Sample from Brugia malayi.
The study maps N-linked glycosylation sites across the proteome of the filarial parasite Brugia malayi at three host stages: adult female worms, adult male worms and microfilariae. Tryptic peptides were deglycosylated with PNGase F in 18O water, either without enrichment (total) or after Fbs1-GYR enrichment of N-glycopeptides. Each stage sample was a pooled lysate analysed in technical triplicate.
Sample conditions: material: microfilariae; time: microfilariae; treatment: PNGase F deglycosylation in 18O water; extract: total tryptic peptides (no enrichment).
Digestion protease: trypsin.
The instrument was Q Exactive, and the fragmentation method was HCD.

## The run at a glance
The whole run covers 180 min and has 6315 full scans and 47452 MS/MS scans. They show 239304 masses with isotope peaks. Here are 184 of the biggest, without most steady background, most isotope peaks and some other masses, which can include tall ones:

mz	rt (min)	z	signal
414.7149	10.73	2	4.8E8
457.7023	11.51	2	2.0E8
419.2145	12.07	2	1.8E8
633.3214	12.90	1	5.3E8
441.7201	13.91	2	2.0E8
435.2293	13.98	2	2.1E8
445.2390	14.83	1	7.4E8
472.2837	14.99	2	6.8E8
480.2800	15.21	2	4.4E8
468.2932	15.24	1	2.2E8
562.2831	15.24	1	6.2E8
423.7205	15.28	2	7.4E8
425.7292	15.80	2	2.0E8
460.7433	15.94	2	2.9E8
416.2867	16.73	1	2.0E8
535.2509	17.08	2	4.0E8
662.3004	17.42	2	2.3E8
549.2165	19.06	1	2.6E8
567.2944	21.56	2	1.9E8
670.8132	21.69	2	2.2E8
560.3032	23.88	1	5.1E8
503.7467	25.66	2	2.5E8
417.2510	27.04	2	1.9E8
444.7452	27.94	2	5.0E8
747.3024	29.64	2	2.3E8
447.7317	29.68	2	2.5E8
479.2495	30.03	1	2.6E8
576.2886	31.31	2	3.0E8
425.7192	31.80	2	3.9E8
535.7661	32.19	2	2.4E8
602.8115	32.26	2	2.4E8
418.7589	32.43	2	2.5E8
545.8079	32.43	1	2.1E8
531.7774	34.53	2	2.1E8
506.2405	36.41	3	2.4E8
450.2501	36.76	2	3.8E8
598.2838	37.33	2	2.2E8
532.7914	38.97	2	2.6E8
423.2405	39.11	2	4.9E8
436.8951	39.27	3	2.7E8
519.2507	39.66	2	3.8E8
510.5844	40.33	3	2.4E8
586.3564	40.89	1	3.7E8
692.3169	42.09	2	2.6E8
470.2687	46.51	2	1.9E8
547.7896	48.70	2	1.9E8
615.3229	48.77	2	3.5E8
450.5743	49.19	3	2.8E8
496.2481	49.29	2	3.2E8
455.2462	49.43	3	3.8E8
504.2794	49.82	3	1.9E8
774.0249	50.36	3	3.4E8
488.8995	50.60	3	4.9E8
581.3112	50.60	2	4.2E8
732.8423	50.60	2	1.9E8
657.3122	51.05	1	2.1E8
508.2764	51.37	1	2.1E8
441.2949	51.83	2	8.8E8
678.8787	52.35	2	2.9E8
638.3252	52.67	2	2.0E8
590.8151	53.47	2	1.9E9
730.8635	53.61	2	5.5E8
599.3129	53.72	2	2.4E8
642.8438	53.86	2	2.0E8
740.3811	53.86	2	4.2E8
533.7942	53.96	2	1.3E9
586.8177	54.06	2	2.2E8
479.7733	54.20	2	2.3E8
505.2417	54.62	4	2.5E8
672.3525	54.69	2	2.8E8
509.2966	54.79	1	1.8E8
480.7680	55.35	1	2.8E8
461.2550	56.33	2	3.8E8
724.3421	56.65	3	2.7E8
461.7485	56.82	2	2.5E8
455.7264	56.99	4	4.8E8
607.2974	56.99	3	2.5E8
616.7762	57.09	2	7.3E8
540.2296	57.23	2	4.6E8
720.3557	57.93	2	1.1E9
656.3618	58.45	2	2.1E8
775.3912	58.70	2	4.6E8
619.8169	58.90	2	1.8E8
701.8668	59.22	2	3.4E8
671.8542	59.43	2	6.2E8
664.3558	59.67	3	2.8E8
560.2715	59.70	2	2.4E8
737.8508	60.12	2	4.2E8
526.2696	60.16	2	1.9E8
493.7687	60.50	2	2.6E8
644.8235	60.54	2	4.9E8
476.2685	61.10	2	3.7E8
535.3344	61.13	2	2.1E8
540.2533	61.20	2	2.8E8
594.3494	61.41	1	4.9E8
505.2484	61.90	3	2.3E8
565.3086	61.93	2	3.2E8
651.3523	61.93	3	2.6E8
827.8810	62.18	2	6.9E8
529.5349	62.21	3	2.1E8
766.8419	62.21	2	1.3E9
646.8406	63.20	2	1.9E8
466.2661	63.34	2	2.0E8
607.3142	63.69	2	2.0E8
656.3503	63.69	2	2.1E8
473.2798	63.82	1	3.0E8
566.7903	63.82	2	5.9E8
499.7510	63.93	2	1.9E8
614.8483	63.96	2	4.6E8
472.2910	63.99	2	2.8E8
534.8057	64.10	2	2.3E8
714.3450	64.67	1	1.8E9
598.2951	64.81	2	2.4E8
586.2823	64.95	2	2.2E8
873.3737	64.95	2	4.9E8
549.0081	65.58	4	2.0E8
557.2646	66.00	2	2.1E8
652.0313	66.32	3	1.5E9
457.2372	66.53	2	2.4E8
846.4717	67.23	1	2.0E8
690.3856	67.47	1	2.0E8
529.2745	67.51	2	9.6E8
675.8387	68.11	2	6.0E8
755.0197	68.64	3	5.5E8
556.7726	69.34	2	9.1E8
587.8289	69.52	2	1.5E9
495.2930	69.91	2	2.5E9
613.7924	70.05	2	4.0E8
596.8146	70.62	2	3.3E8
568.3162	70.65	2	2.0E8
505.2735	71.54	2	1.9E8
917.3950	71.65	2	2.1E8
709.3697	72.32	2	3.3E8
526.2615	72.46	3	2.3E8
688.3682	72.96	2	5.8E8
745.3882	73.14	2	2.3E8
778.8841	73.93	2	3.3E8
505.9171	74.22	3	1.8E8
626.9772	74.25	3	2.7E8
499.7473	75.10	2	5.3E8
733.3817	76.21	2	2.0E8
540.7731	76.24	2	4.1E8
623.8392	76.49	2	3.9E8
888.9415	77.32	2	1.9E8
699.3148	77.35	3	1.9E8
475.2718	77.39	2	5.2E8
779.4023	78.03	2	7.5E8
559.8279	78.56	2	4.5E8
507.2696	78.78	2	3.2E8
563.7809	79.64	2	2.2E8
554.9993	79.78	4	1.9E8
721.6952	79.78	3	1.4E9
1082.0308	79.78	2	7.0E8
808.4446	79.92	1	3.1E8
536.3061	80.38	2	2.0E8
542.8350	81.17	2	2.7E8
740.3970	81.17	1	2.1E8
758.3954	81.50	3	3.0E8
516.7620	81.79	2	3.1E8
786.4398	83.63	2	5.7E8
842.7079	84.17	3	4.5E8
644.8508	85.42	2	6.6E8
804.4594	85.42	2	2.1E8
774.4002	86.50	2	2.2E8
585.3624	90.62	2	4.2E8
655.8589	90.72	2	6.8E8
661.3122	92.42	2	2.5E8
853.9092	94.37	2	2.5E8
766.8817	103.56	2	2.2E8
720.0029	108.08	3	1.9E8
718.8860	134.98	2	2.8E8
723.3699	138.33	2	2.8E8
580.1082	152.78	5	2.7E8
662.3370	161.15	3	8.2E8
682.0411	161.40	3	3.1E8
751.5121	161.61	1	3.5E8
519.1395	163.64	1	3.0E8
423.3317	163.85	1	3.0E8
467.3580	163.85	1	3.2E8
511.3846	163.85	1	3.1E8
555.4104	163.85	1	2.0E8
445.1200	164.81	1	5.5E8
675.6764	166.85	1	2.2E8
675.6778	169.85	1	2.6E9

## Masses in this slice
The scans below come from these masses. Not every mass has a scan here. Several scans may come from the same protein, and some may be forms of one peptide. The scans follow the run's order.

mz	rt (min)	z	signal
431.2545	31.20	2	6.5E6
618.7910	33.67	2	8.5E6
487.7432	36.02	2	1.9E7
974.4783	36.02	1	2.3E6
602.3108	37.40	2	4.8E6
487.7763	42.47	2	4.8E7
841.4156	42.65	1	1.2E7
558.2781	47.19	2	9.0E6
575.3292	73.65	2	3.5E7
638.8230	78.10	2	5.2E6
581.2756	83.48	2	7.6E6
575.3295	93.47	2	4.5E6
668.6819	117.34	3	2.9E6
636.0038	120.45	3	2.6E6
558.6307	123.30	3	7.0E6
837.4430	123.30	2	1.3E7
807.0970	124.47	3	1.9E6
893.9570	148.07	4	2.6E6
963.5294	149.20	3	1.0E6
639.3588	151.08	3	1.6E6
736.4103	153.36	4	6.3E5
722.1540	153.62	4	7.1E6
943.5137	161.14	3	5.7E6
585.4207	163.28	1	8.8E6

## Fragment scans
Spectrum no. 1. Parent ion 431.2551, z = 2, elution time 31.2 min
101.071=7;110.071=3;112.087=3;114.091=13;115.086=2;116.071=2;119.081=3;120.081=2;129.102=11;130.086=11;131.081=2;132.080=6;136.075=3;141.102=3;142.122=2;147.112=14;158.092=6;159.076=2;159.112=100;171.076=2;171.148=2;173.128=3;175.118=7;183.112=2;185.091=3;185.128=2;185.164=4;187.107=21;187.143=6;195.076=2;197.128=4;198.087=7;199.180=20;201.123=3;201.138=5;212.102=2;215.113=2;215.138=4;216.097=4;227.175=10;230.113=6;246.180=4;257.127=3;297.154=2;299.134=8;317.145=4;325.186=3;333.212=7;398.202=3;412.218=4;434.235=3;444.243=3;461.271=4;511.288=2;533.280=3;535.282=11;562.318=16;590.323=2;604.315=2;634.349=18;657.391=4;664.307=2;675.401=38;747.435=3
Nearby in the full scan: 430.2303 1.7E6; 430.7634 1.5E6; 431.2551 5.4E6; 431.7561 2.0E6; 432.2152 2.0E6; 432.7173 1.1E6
Annotated peaks:
147.112 y1
246.180 y2
333.212 y3
461.271 y4
562.318 y5
675.401 y6
187.107 b2
129.102 y1-H2O
130.086 y1-NH3
444.243 y4-NH3
657.391 y6-H2O
511.288 b5-H2O
159.112 a2
187.143 internal LT-CO
197.128 internal LT-H2O
198.087 internal QS-H2O
212.102 internal TQ-H2O
215.138 internal LT
216.097 internal QS
230.113 internal TQ
299.134 internal TQS-H2O
317.145 internal TQS
101.071 imm(Q)
Leading candidate: SVLTQSVK
Confidence: 0.99
Source protein: Small nuclear ribonucleoprotein Sm D2 (bma-snr-4, A0A0H5SL87)

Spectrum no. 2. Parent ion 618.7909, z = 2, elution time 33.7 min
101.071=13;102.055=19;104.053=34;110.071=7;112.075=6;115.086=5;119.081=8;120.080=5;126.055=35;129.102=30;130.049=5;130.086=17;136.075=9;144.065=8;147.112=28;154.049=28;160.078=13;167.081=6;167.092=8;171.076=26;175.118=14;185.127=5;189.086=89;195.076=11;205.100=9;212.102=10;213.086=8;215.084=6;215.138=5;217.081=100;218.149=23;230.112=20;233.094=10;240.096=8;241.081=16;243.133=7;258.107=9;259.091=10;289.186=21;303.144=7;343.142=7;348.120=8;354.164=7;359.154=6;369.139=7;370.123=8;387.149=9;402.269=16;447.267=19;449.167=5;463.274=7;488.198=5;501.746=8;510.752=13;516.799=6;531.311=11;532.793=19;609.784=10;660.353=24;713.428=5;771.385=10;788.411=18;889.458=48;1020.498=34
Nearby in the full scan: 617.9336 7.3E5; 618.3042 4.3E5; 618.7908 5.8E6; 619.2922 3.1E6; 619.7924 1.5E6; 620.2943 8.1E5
Annotated peaks:
147.112 y1
218.149 y2
289.186 y3
402.269 y4
531.311 y5
660.353 y6
788.411 y7
889.458 y8
1020.498 y9
510.752 y9^2+
217.081 b2
348.120 b3
449.167 b4
129.102 y1-H2O
130.086 y1-NH3
771.385 y7-NH3
501.746 y9-H2O^2+
189.086 a2
609.784 parent-H2O^2+
185.127 internal LA
205.100 internal MT-CO
212.102 internal TQ-H2O
215.084 internal MT-H2O
215.138 internal EL-CO
230.112 internal TQ
233.094 internal MT
240.096 internal QE-H2O
241.081 internal EE-H2O
243.133 internal EL
258.107 internal QE
259.091 internal EE
359.154 internal TQE
369.139 internal QEE-H2O
387.149 internal QEE
488.198 internal TQEE
101.071 imm(Q)
102.055 imm(E)
104.053 imm(M)
Leading candidate: SEMTQEELAAK
Confidence: 0.99
Source protein: Small nuclear ribonucleoprotein Sm D2 (bma-snr-4, A0A0H5SL87)

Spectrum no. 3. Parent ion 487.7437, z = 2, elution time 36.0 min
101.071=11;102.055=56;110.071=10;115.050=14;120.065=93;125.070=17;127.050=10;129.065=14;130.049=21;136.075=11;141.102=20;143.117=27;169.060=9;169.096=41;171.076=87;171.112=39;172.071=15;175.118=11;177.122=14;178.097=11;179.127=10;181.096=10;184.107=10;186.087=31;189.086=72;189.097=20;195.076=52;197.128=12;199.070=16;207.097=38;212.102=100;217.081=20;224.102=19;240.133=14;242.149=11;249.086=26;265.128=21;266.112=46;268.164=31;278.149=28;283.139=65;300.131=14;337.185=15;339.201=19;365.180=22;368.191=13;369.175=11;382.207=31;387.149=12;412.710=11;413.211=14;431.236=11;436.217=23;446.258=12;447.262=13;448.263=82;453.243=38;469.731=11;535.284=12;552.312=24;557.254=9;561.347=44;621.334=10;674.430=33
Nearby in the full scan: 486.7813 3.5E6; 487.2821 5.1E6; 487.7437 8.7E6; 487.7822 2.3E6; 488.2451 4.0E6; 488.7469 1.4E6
Annotated peaks:
120.065 y1
207.097 y2
212.102 b2
283.139 b3
382.207 b4
453.243 b5
552.312 b6
102.055 y1-H2O
189.086 y2-H2O
195.076 b2-NH3
265.128 b3-H2O
266.112 b3-NH3
365.180 b4-NH3
436.217 b5-NH3
535.284 b6-NH3
621.334 b7-H2O
184.107 a2
141.102 internal PA-CO
143.117 internal AV-CO
169.096 internal PA
171.112 internal AV
199.070 internal SE-H2O
217.081 internal SE
242.149 internal AVA
268.164 internal PAV
339.201 internal PAVA
Leading candidate: NPAVAVSEST
Confidence: 0.99
Source protein: Small nuclear ribonucleoprotein Sm D2 (bma-snr-4, A0A0H5SL87)

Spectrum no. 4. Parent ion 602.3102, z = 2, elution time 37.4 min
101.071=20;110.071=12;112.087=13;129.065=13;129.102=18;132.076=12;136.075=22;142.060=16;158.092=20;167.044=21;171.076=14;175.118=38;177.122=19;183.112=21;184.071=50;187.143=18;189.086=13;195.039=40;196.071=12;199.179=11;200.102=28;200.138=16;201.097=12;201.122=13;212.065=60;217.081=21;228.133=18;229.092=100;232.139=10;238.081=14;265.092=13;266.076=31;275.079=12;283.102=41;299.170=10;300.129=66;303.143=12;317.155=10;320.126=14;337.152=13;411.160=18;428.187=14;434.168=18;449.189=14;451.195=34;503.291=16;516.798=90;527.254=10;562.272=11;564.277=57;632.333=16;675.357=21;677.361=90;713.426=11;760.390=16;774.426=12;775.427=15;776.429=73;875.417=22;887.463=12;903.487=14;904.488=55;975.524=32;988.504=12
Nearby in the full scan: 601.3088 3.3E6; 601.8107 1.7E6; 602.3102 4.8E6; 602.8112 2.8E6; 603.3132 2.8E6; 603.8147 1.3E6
Annotated peaks:
175.118 y1
449.189 y3
562.272 y4
675.357 y5
774.426 y6
229.092 b2
300.129 b3
428.187 b4
527.254 b5
158.092 y1-NH3
212.065 b2-NH3
283.102 b3-NH3
411.160 b4-NH3
201.097 a2
299.170 internal AQV
101.071 imm(Q)
112.087 imm(R-NH3)
775.427 y6 M+1
776.429 y6 M+2
Leading candidate: NNAQVLINC[+57.0215]R as its M+2 isotope
Confidence: 0.99
Source protein: Small nuclear ribonucleoprotein Sm D2 (bma-snr-4, A0A0H5SL87)

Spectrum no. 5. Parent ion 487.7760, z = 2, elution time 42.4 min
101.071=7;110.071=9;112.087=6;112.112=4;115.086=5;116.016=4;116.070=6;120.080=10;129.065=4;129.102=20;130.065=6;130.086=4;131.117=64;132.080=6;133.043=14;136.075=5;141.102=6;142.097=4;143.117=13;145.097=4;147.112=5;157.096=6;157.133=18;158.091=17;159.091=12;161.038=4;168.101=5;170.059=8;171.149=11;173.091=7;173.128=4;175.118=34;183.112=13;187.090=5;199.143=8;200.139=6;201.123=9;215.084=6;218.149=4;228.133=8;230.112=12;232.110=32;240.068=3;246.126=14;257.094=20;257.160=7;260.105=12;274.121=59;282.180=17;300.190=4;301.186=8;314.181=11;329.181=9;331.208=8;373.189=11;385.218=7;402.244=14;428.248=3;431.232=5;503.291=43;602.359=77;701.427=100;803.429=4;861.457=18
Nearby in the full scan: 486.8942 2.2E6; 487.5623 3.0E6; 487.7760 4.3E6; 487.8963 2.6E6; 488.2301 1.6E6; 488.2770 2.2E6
Annotated peaks:
175.118 y1
331.208 y3
402.244 y4
503.291 y5
602.359 y6
701.427 y7
861.457 y8
431.232 y8^2+
274.121 b2
373.189 b3
158.091 y1-NH3
257.160 y2-NH3
314.181 y3-NH3
385.218 y4-NH3
246.126 a2
101.071 internal AG-CO
129.065 internal AG
129.102 internal GV-CO
145.097 internal TA-CO
157.096 internal GV
171.149 internal VV-CO
173.091 internal TA
173.128 internal VT-CO
183.112 internal VT-H2O
199.143 internal VV
201.123 internal VT
228.133 internal AGV
230.112 internal TAG
232.110 internal C[+57.0215]V-CO
260.105 internal C[+57.0215]V
282.180 internal VVT-H2O
300.190 internal VVT
329.181 internal VTAG
112.087 imm(R-NH3)
133.043 imm(C(cam))
Leading candidate: LC[+57.0215]VVTAGVR
Confidence: 0.99
Source protein: L-lactate dehydrogenase (Bma-ldh-1, A0A0I9N7Y1)

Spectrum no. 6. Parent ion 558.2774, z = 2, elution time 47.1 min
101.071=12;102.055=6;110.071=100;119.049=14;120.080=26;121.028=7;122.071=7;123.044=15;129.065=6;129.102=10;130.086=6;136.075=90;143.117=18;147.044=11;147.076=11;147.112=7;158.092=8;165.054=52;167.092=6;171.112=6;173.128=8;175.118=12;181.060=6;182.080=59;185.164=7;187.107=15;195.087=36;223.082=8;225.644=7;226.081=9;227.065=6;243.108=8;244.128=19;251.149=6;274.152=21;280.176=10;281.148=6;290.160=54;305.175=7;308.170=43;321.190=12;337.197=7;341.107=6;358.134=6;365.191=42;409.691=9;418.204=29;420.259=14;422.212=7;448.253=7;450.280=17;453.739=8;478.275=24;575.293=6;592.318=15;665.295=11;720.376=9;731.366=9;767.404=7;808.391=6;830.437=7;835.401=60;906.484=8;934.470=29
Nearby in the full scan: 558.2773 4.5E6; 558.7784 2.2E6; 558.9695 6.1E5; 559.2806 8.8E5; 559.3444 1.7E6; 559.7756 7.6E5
Annotated peaks:
182.080 y1
281.148 y2
171.112 b2
308.170 b3
365.191 b4
478.275 b5
592.318 b6
720.376 b7
835.401 b8
418.204 b8^2+
934.470 b9
290.160 b3-H2O
575.293 b6-NH3
409.691 b8-NH3^2+
143.117 a2
280.176 a3
337.197 a4
450.280 a5
167.092 internal HG-CO
195.087 internal HG
243.108 internal NQ
251.149 internal LH
358.134 internal NQD
422.212 internal HGIN
101.071 imm(Q)
110.071 imm(H)
136.075 imm(Y)
Leading candidate: GLHGINQDVY
Confidence: 0.99
Source protein: L-lactate dehydrogenase (Bma-ldh-1, A0A0I9N7Y1)

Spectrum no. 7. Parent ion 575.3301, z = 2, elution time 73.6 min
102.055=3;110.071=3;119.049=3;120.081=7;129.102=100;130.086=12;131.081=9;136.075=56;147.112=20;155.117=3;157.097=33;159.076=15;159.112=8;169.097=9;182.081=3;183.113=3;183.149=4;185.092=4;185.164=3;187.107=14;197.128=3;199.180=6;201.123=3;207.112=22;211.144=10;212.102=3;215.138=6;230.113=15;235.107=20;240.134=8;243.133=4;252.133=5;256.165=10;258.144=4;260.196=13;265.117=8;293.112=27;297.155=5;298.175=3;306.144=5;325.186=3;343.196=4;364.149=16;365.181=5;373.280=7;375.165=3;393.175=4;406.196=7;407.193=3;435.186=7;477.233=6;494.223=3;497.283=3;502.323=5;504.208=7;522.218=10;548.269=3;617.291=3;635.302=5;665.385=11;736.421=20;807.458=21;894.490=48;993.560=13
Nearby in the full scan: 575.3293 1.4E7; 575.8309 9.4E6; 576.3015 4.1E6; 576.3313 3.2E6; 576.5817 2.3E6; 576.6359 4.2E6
Annotated peaks:
147.112 y1
260.196 y2
373.280 y3
502.323 y4
665.385 y5
736.421 y6
807.458 y7
894.490 y8
993.560 y9
497.283 y9^2+
157.097 b2
256.165 b3
343.196 b4
130.086 y1-NH3
325.186 b4-H2O
129.102 a2
131.081 internal SA-CO
159.076 internal SA
159.112 internal VS-CO
169.097 internal VS-H2O
187.107 internal VS
207.112 internal AY-CO
212.102 internal SAA-H2O
215.138 internal EI-CO
230.113 internal SAA
235.107 internal AY
240.134 internal VSA-H2O
243.133 internal EI
258.144 internal VSA
265.117 internal YE-CO
293.112 internal YE
306.144 internal AAY
364.149 internal AYE
393.175 internal SAAY
406.196 internal YEI
435.186 internal AAYE
477.233 internal AYEI
102.055 imm(E)
136.075 imm(Y)
Leading candidate: GVVSAAYEIIK
Confidence: 0.99
Source protein: L-lactate dehydrogenase (Bma-ldh-1, A0A0I9N7Y1)

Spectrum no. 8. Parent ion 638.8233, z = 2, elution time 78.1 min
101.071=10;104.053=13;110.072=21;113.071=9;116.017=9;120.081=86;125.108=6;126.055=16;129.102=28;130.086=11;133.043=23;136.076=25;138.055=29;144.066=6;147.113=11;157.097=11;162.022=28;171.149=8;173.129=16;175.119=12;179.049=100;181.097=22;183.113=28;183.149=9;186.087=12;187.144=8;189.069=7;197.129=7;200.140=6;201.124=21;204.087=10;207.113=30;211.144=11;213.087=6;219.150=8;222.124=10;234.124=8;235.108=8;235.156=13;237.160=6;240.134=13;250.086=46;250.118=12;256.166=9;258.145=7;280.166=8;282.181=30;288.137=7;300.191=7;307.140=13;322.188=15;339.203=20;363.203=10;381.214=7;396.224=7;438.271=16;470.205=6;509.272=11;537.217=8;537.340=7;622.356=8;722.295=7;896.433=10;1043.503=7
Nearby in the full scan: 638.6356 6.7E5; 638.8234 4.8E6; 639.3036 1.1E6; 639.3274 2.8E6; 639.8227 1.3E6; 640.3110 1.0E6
Annotated peaks:
179.049 y1
250.086 y2
537.217 y5
722.295 y7
201.124 b2
300.191 b3
183.113 b2-H2O
282.181 b3-H2O
438.271 b5-H2O
537.340 b6-H2O
173.129 a2
256.166 internal VVG
288.137 internal VGM
101.071 imm(Q)
104.053 imm(M)
133.043 imm(C(cam))
Leading candidate: VTVVGVGQVGMAC[+57.0215]
Confidence: 0.99
Source protein: L-lactate dehydrogenase (Bma-ldh-1, A0A0I9N7Y1)

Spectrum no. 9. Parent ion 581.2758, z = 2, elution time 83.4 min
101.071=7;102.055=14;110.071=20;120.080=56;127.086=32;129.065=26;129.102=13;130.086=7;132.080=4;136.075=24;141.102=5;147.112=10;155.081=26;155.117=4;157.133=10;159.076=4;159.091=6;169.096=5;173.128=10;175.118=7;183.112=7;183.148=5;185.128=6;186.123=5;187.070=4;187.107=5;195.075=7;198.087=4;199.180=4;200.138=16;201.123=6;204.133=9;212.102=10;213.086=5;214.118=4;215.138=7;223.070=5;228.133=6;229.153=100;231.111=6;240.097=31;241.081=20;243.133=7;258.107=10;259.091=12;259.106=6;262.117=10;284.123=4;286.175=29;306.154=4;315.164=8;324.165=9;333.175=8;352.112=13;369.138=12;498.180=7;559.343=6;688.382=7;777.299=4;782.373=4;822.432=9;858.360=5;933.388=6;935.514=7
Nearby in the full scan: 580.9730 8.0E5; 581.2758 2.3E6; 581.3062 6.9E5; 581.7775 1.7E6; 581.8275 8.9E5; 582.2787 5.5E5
Annotated peaks:
229.153 y2
286.175 y3
258.107 b2
777.299 b6
933.388 b8
240.097 b2-H2O
241.081 b2-NH3
369.138 b3-H2O
498.180 b4-H2O
858.360 b7-H2O
102.055 a1
101.071 imm(Q)
120.080 imm(F)
Leading candidate: EQEEFNVGPL
Confidence: 0.75
Source protein: Small nuclear ribonucleoprotein Sm D2 (bma-snr-4, A0A0H5SL87), if the peptide is right

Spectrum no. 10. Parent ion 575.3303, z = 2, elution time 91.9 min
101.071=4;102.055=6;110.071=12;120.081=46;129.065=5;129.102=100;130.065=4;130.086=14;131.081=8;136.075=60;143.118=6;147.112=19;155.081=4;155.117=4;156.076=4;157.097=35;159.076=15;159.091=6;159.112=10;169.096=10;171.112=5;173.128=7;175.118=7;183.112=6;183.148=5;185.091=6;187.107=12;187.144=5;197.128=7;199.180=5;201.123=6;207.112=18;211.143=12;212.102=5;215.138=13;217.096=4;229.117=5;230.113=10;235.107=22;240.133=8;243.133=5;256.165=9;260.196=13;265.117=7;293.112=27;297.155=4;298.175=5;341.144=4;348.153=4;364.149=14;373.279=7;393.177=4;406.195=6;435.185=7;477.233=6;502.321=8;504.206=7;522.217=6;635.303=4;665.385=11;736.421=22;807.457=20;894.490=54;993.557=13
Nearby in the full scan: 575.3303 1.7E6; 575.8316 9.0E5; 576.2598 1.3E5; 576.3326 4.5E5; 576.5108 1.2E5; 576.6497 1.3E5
Same precursor as scan 7, but 18 min later. Shared peaks include scan 7's y2, y3, y4, y5, y6, y7, y8 and y9.
Annotated peaks:
147.112 y1
260.196 y2
373.279 y3
502.321 y4
665.385 y5
736.421 y6
807.457 y7
894.490 y8
993.557 y9
157.097 b2
256.165 b3
130.086 y1-NH3
129.102 a2
131.081 internal SA-CO
159.076 internal SA
159.112 internal VS-CO
169.096 internal VS-H2O
187.107 internal VS
207.112 internal AY-CO
212.102 internal SAA-H2O
215.138 internal EI-CO
230.113 internal SAA
235.107 internal AY
243.133 internal EI
265.117 internal YE-CO
293.112 internal YE
364.149 internal AYE
393.177 internal SAAY
406.195 internal YEI
435.185 internal AAYE
477.233 internal AYEI
102.055 imm(E)
136.075 imm(Y)
Leading candidate: GVVSAAYEIIK
Confidence: 0.99
Source protein: L-lactate dehydrogenase (Bma-ldh-1, A0A0I9N7Y1)

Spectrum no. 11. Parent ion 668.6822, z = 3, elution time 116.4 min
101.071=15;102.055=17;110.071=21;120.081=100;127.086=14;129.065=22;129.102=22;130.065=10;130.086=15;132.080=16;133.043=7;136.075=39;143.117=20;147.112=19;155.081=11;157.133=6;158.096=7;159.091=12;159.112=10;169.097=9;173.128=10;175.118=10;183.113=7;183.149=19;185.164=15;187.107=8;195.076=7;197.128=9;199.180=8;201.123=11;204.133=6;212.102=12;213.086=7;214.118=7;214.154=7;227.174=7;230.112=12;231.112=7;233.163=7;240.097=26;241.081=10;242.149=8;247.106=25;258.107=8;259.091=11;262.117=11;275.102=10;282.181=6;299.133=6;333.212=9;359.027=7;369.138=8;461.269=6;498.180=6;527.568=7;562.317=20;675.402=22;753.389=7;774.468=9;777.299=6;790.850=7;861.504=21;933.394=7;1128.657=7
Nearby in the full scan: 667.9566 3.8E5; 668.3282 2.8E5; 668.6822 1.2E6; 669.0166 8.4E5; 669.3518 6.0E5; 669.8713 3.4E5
Compared with scan 1, the neutral mass is about 1142.53 Da heavier. The peaks in common include scan 1's y1, y3, y4, y5 and y6.
Annotated peaks:
147.112 y1
333.212 y3
461.269 y4
562.317 y5
675.402 y6
774.468 y7
861.504 y8
1128.657 y11
258.107 b2
777.299 b6
933.394 b8
129.102 y1-H2O
130.086 y1-NH3
240.097 b2-H2O
241.081 b2-NH3
369.138 b3-H2O
498.180 b4-H2O
102.055 a1
230.112 a2
101.071 imm(Q)
120.081 imm(F)
Leading candidate: EQEEFNVGPLSVLTQSVK
Confidence: 0.99
Source protein: Small nuclear ribonucleoprotein Sm D2 (bma-snr-4, A0A0H5SL87)

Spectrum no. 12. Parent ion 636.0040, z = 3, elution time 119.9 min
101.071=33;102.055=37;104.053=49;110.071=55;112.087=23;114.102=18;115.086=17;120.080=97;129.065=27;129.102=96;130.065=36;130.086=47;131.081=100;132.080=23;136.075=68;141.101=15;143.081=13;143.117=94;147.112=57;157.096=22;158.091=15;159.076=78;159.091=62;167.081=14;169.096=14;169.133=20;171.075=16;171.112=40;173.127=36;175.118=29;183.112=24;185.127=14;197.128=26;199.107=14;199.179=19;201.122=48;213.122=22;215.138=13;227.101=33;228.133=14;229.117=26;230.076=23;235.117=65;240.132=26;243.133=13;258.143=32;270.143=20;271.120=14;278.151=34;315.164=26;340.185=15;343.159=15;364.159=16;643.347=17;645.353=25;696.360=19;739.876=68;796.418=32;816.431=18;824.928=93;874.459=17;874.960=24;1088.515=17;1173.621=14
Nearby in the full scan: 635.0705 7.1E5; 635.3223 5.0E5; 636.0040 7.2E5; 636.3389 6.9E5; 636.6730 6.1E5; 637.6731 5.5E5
Annotated peaks:
147.112 y1
278.151 y2
696.360 y12^2+
739.876 y13^2+
796.418 y14^2+
824.928 y15^2+
874.459 y16^2+
159.076 b2
258.143 b3
315.164 b4
129.102 y1-H2O
130.086 y1-NH3
240.132 b3-H2O
131.081 a2
228.133 internal AVG
340.185 internal PEL
102.055 imm(E)
104.053 imm(M)
112.087 imm(R-NH3)
874.960 y16^2+ M+1
Leading candidate: SAVGISSMGVMRPELIMK
Confidence: 0.90
Source protein: V-type proton ATPase proteolipid subunit (Bm6434, A0A0K0JN52)

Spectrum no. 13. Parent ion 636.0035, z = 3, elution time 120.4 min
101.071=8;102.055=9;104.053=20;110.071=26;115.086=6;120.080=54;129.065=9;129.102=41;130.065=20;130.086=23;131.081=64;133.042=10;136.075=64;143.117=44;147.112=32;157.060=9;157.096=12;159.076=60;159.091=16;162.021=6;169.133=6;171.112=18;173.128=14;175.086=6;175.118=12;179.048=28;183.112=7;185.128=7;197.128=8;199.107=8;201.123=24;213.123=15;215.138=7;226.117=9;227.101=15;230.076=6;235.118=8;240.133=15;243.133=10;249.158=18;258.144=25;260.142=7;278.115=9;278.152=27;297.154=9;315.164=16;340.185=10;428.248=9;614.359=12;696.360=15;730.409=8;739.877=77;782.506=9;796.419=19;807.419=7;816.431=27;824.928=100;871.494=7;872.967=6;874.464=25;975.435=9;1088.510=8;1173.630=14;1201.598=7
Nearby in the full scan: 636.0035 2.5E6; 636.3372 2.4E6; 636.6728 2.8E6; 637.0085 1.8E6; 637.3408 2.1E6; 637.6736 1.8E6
The same precursor as scan 12. Recurring here: that scan's b4, y1, y2, y12^2+, y13^2+, y14^2+, y15^2+ and y16^2+.
Annotated peaks:
147.112 y1
278.152 y2
730.409 y6
696.360 y12^2+
739.877 y13^2+
796.419 y14^2+
824.928 y15^2+
874.464 y16^2+
159.076 b2
258.144 b3
315.164 b4
428.248 b5
129.102 y1-H2O
130.086 y1-NH3
260.142 y2-H2O
240.133 b3-H2O
297.154 b4-H2O
131.081 a2
143.117 internal AV-CO
157.096 internal VG
171.112 internal AV
173.128 internal IS-CO
183.112 internal IS-H2O
199.107 internal PE-CO
201.123 internal IS
215.138 internal EL-CO
227.101 internal PE
243.133 internal EL
340.185 internal PEL
102.055 imm(E)
104.053 imm(M)
Leading candidate: SAVGISSMGVMRPELIMK
Confidence: 0.99
Source protein: V-type proton ATPase proteolipid subunit (Bm6434, A0A0K0JN52)

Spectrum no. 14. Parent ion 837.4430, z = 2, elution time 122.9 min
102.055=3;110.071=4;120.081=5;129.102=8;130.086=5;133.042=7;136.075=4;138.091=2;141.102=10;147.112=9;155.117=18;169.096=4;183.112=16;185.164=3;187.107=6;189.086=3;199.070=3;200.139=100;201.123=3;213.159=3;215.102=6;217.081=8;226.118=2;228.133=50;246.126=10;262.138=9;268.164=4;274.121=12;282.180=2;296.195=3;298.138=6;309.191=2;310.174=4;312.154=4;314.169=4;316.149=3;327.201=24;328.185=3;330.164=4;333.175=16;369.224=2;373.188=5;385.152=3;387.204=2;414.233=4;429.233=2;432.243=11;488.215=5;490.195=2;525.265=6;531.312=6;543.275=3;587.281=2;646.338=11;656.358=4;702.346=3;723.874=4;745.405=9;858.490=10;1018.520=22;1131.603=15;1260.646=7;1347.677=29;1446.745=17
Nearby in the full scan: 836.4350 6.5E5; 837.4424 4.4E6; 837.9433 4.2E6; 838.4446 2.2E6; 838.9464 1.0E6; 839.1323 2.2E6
Annotated peaks:
147.112 y1
262.138 y2
333.175 y3
432.243 y4
531.312 y5
646.338 y6
745.405 y7
858.490 y8
1018.520 y9
1131.603 y10
1260.646 y11
1347.677 y12
1446.745 y13
723.874 y13^2+
228.133 b2
327.201 b3
414.233 b4
543.275 b5
656.358 b6
129.102 y1-H2O
130.086 y1-NH3
316.149 y3-NH3
309.191 b3-H2O
310.174 b3-NH3
525.265 b5-H2O
200.139 a2
169.096 internal VS-H2O
185.164 internal IV-CO
187.107 internal VS
189.086 internal SE-CO
199.070 internal SE-H2O
213.159 internal IV
215.102 internal VD
217.081 internal SE
246.126 internal LC[+57.0215]-CO
274.121 internal LC[+57.0215]
312.154 internal SEL-H2O
314.169 internal VDV
328.185 internal LVD
330.164 internal SEL
373.188 internal C[+57.0215]LV
387.204 internal LC[+57.0215]L
429.233 internal IVSE
488.215 internal C[+57.0215]LVD
490.195 internal SELC[+57.0215]
102.055 imm(E)
133.042 imm(C(cam))
Leading candidate: NIVSELC[+57.0215]LVDVVADK
Confidence: 0.99
Source protein: L-lactate dehydrogenase (Bma-ldh-1, A0A0I9N7Y1)

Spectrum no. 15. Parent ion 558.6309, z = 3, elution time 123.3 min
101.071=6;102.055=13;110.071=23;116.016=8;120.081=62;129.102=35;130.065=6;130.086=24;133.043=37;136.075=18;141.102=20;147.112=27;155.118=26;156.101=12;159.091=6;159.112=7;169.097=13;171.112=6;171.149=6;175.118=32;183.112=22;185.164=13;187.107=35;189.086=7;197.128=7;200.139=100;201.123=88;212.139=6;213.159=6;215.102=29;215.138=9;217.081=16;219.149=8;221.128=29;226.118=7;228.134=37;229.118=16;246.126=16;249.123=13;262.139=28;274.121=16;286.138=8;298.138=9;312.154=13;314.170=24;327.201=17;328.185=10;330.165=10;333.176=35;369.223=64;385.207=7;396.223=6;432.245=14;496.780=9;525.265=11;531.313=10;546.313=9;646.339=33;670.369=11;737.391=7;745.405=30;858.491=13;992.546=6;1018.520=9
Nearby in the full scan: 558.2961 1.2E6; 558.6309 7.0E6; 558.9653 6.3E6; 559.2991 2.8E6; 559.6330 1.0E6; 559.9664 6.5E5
Same neutral mass as scan 14, at another charge and at about the same time. The peaks in common include scan 14's y2, y3, y4, y5, y6, y7, y8 and y9.
Annotated peaks:
147.112 y1
262.139 y2
333.176 y3
432.245 y4
531.313 y5
646.339 y6
745.405 y7
858.491 y8
1018.520 y9
228.134 b2
327.201 b3
129.102 y1-H2O
130.086 y1-NH3
396.223 b4-H2O
525.265 b5-H2O
200.139 a2
286.138 internal VAD
312.154 internal SEL-H2O
314.170 internal VDV
328.185 internal LVD
330.165 internal SEL
385.207 internal DVVA
102.055 imm(E)
133.043 imm(C(cam))
Leading candidate: NIVSELC[+57.0215]LVDVVADK
Confidence: 0.99
Source protein: L-lactate dehydrogenase (Bma-ldh-1, A0A0I9N7Y1)

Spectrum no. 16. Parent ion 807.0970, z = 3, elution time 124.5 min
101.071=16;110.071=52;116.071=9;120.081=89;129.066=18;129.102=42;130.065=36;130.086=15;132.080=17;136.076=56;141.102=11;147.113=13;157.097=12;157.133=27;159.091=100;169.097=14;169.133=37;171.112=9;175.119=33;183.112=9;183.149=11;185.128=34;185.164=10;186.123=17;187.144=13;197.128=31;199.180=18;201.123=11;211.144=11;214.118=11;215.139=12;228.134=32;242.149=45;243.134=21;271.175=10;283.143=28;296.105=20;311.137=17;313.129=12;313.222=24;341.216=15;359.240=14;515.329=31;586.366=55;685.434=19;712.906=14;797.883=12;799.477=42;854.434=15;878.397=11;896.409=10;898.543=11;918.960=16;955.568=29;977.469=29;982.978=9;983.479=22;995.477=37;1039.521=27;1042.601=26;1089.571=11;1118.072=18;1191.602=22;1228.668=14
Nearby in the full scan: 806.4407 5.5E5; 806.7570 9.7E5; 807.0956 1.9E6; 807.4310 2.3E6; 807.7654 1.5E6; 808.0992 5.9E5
Annotated peaks:
175.119 y1
359.240 y3
515.329 y5
586.366 y6
685.434 y7
799.477 y8
898.543 y9
955.568 y10
1042.601 y11
1228.668 y12
712.906 y14^2+
896.409 b9
995.477 b10
1191.602 b12
271.175 y2-NH3
878.397 b9-H2O
977.469 b10-H2O
199.180 a2
228.134 internal VAG
341.216 internal GVAL
110.071 imm(H)
159.091 imm(W)
Leading candidate: IIGEHGDSSVPVWSGVNVAGVALR
Confidence: 0.99
Source protein: L-lactate dehydrogenase (Bma-ldh-1, A0A0I9N7Y1)

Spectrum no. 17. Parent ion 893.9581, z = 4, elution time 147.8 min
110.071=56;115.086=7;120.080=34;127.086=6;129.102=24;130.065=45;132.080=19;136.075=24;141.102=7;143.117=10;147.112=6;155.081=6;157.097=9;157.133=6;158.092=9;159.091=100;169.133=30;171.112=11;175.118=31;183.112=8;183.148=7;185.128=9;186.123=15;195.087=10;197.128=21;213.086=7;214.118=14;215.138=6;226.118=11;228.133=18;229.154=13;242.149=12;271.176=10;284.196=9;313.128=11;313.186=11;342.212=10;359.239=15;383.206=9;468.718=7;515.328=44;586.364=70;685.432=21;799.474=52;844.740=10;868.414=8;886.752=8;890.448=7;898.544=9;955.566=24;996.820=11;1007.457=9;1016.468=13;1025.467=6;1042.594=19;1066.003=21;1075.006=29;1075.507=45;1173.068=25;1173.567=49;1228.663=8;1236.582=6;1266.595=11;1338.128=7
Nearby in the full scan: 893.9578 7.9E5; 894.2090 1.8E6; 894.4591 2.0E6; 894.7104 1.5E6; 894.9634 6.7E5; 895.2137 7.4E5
Compared with scan 16, this peptide measures about 1153.53 Da heavier. Recurring here: scan 16's y3, y5, y6, y7, y8, y9, y10 and y11.
Annotated peaks:
175.118 y1
359.239 y3
515.328 y5
586.364 y6
685.432 y7
799.474 y8
898.544 y9
955.566 y10
1042.594 y11
171.112 b2
284.196 b3
1025.467 b20^2+
1075.006 b21^2+
1173.068 b23^2+
1338.128 b26^2+
158.092 y1-NH3
271.176 y2-NH3
342.212 y3-NH3
1016.468 b20-H2O^2+
1066.003 b21-H2O^2+
143.117 a2
129.102 internal GV-CO
157.097 internal GV
157.133 internal IA-CO
169.133 internal VP-CO
185.128 internal IA
186.123 internal VN-CO
195.087 internal HG
197.128 internal VP
214.118 internal VN
228.133 internal VAG
242.149 internal GIA
313.186 internal VNV
383.206 internal PVW
110.071 imm(H)
159.091 imm(W)
1075.507 b21^2+ M+1
1173.567 b23^2+ M+1
Leading candidate: LGIAATSC[+57.0215]HGWIIGEHGDSSVPVWSGVNVAGVALR
Confidence: 0.90
Source protein: L-lactate dehydrogenase (Bma-ldh-1, A0A0I9N7Y1)

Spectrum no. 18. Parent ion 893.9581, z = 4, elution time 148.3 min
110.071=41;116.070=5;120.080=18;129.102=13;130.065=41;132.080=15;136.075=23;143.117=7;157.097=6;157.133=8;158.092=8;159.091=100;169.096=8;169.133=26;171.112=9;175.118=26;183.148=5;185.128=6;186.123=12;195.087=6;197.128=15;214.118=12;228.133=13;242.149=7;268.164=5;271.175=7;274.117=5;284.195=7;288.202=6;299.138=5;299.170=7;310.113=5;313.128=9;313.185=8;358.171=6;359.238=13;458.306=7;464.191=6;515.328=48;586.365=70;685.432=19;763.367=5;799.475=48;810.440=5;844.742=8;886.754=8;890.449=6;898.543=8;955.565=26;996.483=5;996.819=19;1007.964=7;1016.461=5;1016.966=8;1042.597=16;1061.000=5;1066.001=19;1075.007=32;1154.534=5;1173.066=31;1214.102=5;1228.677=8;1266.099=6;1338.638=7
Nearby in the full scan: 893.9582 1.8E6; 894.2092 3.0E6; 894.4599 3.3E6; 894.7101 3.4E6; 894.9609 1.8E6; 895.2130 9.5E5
Same precursor as scan 17. The peaks in common include scan 17's y3, y5, y6, y7, y8, y9, y10 and y11.
Annotated peaks:
175.118 y1
288.202 y2
359.238 y3
458.306 y4
515.328 y5
586.365 y6
685.432 y7
799.475 y8
898.543 y9
955.565 y10
1042.597 y11
1228.677 y12
171.112 b2
284.195 b3
1154.534 b11
1075.007 b21^2+
1173.066 b23^2+
1266.099 b24^2+
996.483 b29^3+
158.092 y1-NH3
271.175 y2-NH3
1016.461 b20-H2O^2+
1066.001 b21-H2O^2+
143.117 a2
129.102 internal GV-CO
157.097 internal GV
157.133 internal IA-CO
169.133 internal VP-CO
185.128 internal IA
186.123 internal VN-CO
195.087 internal HG
197.128 internal VP
214.118 internal VN
228.133 internal VAG
242.149 internal GIA
274.117 internal WS
299.170 internal AGVA
310.113 internal HGD
313.185 internal VNV
358.171 internal SGVN
110.071 imm(H)
159.091 imm(W)
1016.966 b20-H2O^2+ M+1
Leading candidate: LGIAATSC[+57.0215]HGWIIGEHGDSSVPVWSGVNVAGVALR
Confidence: 0.90
Source protein: L-lactate dehydrogenase (Bma-ldh-1, A0A0I9N7Y1)

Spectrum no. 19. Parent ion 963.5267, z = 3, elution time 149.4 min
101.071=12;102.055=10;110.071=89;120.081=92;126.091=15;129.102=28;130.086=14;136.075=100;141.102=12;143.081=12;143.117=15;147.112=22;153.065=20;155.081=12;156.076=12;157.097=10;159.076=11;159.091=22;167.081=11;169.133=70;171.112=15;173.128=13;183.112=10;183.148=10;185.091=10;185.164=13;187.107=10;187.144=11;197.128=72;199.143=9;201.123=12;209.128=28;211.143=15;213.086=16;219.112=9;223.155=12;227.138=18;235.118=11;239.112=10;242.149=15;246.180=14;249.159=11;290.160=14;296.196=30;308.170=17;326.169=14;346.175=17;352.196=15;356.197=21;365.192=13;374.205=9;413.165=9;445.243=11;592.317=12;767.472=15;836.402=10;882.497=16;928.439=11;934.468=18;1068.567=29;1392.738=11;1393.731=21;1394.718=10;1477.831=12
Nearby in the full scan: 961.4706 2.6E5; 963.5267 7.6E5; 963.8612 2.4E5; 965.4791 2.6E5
Annotated peaks:
147.112 y1
246.180 y2
767.472 y7
882.497 y8
1068.567 y10
171.112 b2
308.170 b3
365.192 b4
592.317 b6
934.468 b9
129.102 y1-H2O
130.086 y1-NH3
290.160 b3-H2O
143.117 a2
296.196 internal PVV
352.196 internal ITH
101.071 imm(Q)
102.055 imm(E)
110.071 imm(H)
136.075 imm(Y)
Leading candidate: GLHGINQDVYLSLPVVLGEN[+0.9840]GITHIVK as its M+2 isotope
Confidence: 0.80
Source protein: L-lactate dehydrogenase (Bma-ldh-1, A0A0I9N7Y1), if the peptide is right

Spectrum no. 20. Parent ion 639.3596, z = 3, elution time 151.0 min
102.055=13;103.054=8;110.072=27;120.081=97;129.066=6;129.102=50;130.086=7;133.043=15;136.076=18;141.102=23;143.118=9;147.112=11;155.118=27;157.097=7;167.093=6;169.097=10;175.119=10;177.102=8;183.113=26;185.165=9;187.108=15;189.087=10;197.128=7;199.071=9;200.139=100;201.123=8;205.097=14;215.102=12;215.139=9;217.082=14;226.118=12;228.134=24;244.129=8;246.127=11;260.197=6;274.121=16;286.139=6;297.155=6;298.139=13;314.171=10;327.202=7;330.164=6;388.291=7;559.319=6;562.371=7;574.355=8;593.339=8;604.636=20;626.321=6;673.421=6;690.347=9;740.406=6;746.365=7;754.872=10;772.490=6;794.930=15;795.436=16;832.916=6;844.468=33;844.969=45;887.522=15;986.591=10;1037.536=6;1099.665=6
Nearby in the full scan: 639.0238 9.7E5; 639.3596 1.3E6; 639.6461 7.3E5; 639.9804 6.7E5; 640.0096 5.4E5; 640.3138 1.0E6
Annotated peaks:
147.112 y1
260.197 y2
388.291 y3
574.355 y5
673.421 y6
772.490 y7
887.522 y8
986.591 y9
1099.665 y10
794.930 y14^2+
844.468 y15^2+
228.134 b2
327.202 b3
129.102 y1-H2O
130.086 y1-NH3
200.139 a2
286.139 internal VAD
314.171 internal VDV
330.164 internal SEL
102.055 imm(E)
133.043 imm(C(cam))
795.436 y14^2+ M+1
844.969 y15^2+ M+1
Leading candidate: NIVSELC[+57.0215]LVDVVADKLK as its M+1 isotope
Confidence: 0.99
Source protein: L-lactate dehydrogenase (Bma-ldh-1, A0A0I9N7Y1)

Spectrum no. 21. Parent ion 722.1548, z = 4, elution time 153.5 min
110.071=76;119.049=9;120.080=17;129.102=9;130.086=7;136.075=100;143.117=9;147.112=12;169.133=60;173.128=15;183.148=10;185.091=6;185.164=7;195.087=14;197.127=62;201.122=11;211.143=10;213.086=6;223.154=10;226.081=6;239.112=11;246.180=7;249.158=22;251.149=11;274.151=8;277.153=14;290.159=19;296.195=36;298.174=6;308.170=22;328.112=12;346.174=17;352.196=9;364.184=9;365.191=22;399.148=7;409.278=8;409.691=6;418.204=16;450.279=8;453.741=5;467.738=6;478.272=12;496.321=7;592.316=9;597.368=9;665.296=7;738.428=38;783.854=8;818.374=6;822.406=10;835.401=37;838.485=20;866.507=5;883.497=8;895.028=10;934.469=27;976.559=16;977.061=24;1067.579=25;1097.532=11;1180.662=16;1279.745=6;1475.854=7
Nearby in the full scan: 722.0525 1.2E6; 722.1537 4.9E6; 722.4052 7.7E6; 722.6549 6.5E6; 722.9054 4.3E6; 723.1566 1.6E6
Compared with scan 6, the neutral mass is about 1770.05 Da heavier. Shared peaks include scan 6's b3, b4, b5, b6, b8, b8^2+ and b9.
Annotated peaks:
147.112 y1
246.180 y2
496.321 y4
597.368 y5
1067.579 y10
1180.662 y11
1475.854 y14
738.428 y14^2+
838.485 y16^2+
895.028 y17^2+
976.559 y18^2+
308.170 b3
365.191 b4
478.272 b5
592.316 b6
835.401 b8
418.204 b8^2+
934.469 b9
467.738 b9^2+
1097.532 b10
129.102 y1-H2O
130.086 y1-NH3
290.159 b3-H2O
818.374 b8-NH3
409.691 b8-NH3^2+
143.117 a2
450.279 a5
169.133 internal PV-CO
173.128 internal LS-CO
183.148 internal LP-CO
195.087 internal HG
197.127 internal PV
201.122 internal LS
211.143 internal LP
223.154 internal LH-CO
239.112 internal TH
249.158 internal YL-CO
251.149 internal LH
277.153 internal YL
296.195 internal PVV
298.174 internal SLP
346.174 internal YLS-H2O
352.196 internal ITH
364.184 internal YLS
409.278 internal LPVV
110.071 imm(H)
136.075 imm(Y)
977.061 y18^2+ M+1
Leading candidate: GLHGINQDVYLSLPVVLGENGITHIVK
Confidence: 0.99
Source protein: L-lactate dehydrogenase (Bma-ldh-1, A0A0I9N7Y1)

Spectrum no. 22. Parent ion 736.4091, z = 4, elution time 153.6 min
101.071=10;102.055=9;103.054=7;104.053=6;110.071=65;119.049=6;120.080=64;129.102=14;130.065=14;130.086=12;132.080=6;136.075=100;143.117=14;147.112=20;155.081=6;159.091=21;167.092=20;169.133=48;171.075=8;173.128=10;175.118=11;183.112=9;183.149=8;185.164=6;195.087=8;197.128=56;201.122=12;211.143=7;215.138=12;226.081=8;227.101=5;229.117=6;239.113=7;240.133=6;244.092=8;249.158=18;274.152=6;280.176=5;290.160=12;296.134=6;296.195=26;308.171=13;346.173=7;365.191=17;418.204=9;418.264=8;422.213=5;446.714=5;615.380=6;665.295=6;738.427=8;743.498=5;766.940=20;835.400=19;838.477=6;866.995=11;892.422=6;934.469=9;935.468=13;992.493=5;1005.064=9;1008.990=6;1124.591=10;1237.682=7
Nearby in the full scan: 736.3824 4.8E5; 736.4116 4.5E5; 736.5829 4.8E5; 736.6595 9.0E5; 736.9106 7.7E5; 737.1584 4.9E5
Annotated peaks:
147.112 y1
1124.591 y10
1237.682 y11
766.940 y14^2+
866.995 y16^2+
1005.064 y18^2+
308.171 b3
365.191 b4
835.400 b8
418.204 b8^2+
934.469 b9
129.102 y1-H2O
130.086 y1-NH3
290.160 b3-H2O
143.117 a2
280.176 a3
296.195 internal PVV
422.213 internal HGIN
101.071 imm(Q)
102.055 imm(E)
110.071 imm(H)
136.075 imm(Y)
Leading candidate: GLHGINQDVYLSLPVVLGENGITH[+57.0215]IVK
Confidence: 0.30
Source protein: L-lactate dehydrogenase (Bma-ldh-1, A0A0I9N7Y1), if the peptide is right

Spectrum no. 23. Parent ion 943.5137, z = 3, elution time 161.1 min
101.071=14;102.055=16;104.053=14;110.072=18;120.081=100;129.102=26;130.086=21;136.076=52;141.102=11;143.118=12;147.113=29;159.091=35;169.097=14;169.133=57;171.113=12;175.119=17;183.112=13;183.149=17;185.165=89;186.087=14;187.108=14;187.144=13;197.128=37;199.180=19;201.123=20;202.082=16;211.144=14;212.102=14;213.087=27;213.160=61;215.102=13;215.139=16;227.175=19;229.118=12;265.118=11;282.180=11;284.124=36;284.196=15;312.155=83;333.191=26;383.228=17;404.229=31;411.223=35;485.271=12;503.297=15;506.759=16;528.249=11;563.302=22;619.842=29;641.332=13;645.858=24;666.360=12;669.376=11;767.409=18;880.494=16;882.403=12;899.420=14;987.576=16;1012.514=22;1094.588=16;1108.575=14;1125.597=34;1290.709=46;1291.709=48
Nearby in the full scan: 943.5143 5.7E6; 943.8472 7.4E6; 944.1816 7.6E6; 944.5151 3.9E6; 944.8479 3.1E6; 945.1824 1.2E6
Annotated peaks:
147.113 y1
333.191 y2
404.229 y3
503.297 y4
666.360 y5
767.409 y6
880.494 y7
1094.588 y9
1290.709 y11
645.858 y11^2+
213.160 b2
284.196 b3
485.271 b5
899.420 b9
1012.514 b10
1125.597 b11
129.102 y1-H2O
130.086 y1-NH3
882.403 b9-NH3
1108.575 b11-NH3
185.165 a2
143.118 internal VA-CO
169.097 internal VS-H2O
169.133 internal PV-CO
171.113 internal VA
186.087 internal AN
187.108 internal VS
187.144 internal LT-CO
197.128 internal PV
199.180 internal LL-CO
202.082 internal NS
212.102 internal NP
213.087 internal PD
215.102 internal VD
215.139 internal LT
227.175 internal LL
265.118 internal TY
284.124 internal PDA
312.155 internal PVD
411.223 internal PVDV
528.249 internal PDAML
641.332 internal PDAMLL
104.053 imm(M)
136.076 imm(Y)
159.091 imm(W)
1291.709 y11 M+1
Leading candidate: LVANSPDAMLLIVSNPVDVLTYVAWK
Confidence: 0.99
Source protein: L-lactate dehydrogenase (Bma-ldh-1, A0A0I9N7Y1)

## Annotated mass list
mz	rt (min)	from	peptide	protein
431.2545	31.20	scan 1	SVLTQSVK	bma-snr-4
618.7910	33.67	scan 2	SEMTQEELAAK	bma-snr-4
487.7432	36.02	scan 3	NPAVAVSEST	bma-snr-4
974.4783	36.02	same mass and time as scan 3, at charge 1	NPAVAVSEST	bma-snr-4
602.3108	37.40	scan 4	NNAQVLINC[+57.0215]R as its M+2 isotope	bma-snr-4
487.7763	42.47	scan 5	LC[+57.0215]VVTAGVR	Bma-ldh-1
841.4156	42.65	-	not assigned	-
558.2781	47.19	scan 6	GLHGINQDVY	Bma-ldh-1
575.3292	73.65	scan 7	GVVSAAYEIIK	Bma-ldh-1
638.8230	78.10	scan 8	VTVVGVGQVGMAC[+57.0215]	Bma-ldh-1
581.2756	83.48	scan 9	EQEEFNVGPL (uncertain)	bma-snr-4, if the peptide is right
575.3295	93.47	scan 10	GVVSAAYEIIK	Bma-ldh-1
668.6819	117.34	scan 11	EQEEFNVGPLSVLTQSVK	bma-snr-4
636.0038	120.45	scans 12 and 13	SAVGISSMGVMRPELIMK	V-type proton ATPase proteolipid subunit (A0A0K0JN52)
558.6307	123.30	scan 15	NIVSELC[+57.0215]LVDVVADK	Bma-ldh-1
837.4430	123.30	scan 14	NIVSELC[+57.0215]LVDVVADK	Bma-ldh-1
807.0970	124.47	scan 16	IIGEHGDSSVPVWSGVNVAGVALR	Bma-ldh-1
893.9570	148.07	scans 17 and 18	LGIAATSC[+57.0215]HGWIIGEHGDSSVPVWSGVNVAGVALR	Bma-ldh-1
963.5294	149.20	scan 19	GLHGINQDVYLSLPVVLGEN[+0.9840]GITHIVK as its M+2 isotope (uncertain)	Bma-ldh-1, if the peptide is right
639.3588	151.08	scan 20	NIVSELC[+57.0215]LVDVVADKLK as its M+1 isotope	Bma-ldh-1
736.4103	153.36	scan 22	GLHGINQDVYLSLPVVLGENGITH[+57.0215]IVK (only a guess)	Bma-ldh-1, if the peptide is right
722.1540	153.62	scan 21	GLHGINQDVYLSLPVVLGENGITHIVK	Bma-ldh-1
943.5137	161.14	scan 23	LVANSPDAMLLIVSNPVDVLTYVAWK	Bma-ldh-1
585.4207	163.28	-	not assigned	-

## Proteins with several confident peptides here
- Scans 1, 2, 3, 4 and 11: 5 peptides of Small nuclear ribonucleoprotein Sm D2 (bma-snr-4, A0A0H5SL87). These scans cover residues 9-47 and 112-121 of its 121 residues. Scan 9 may belong here too.
- Scans 5, 6, 7, 8, 10, 14, 15, 16, 17, 18, 20, 21 and 23: 10 peptides of L-lactate dehydrogenase (Bma-ldh-1, A0A0I9N7Y1). These scans cover residues 41-53, 61-77, 109-117, 142-167, 196-230, 252-262 and 298-324 of its 352 residues. Scans 19 and 22 may belong here too.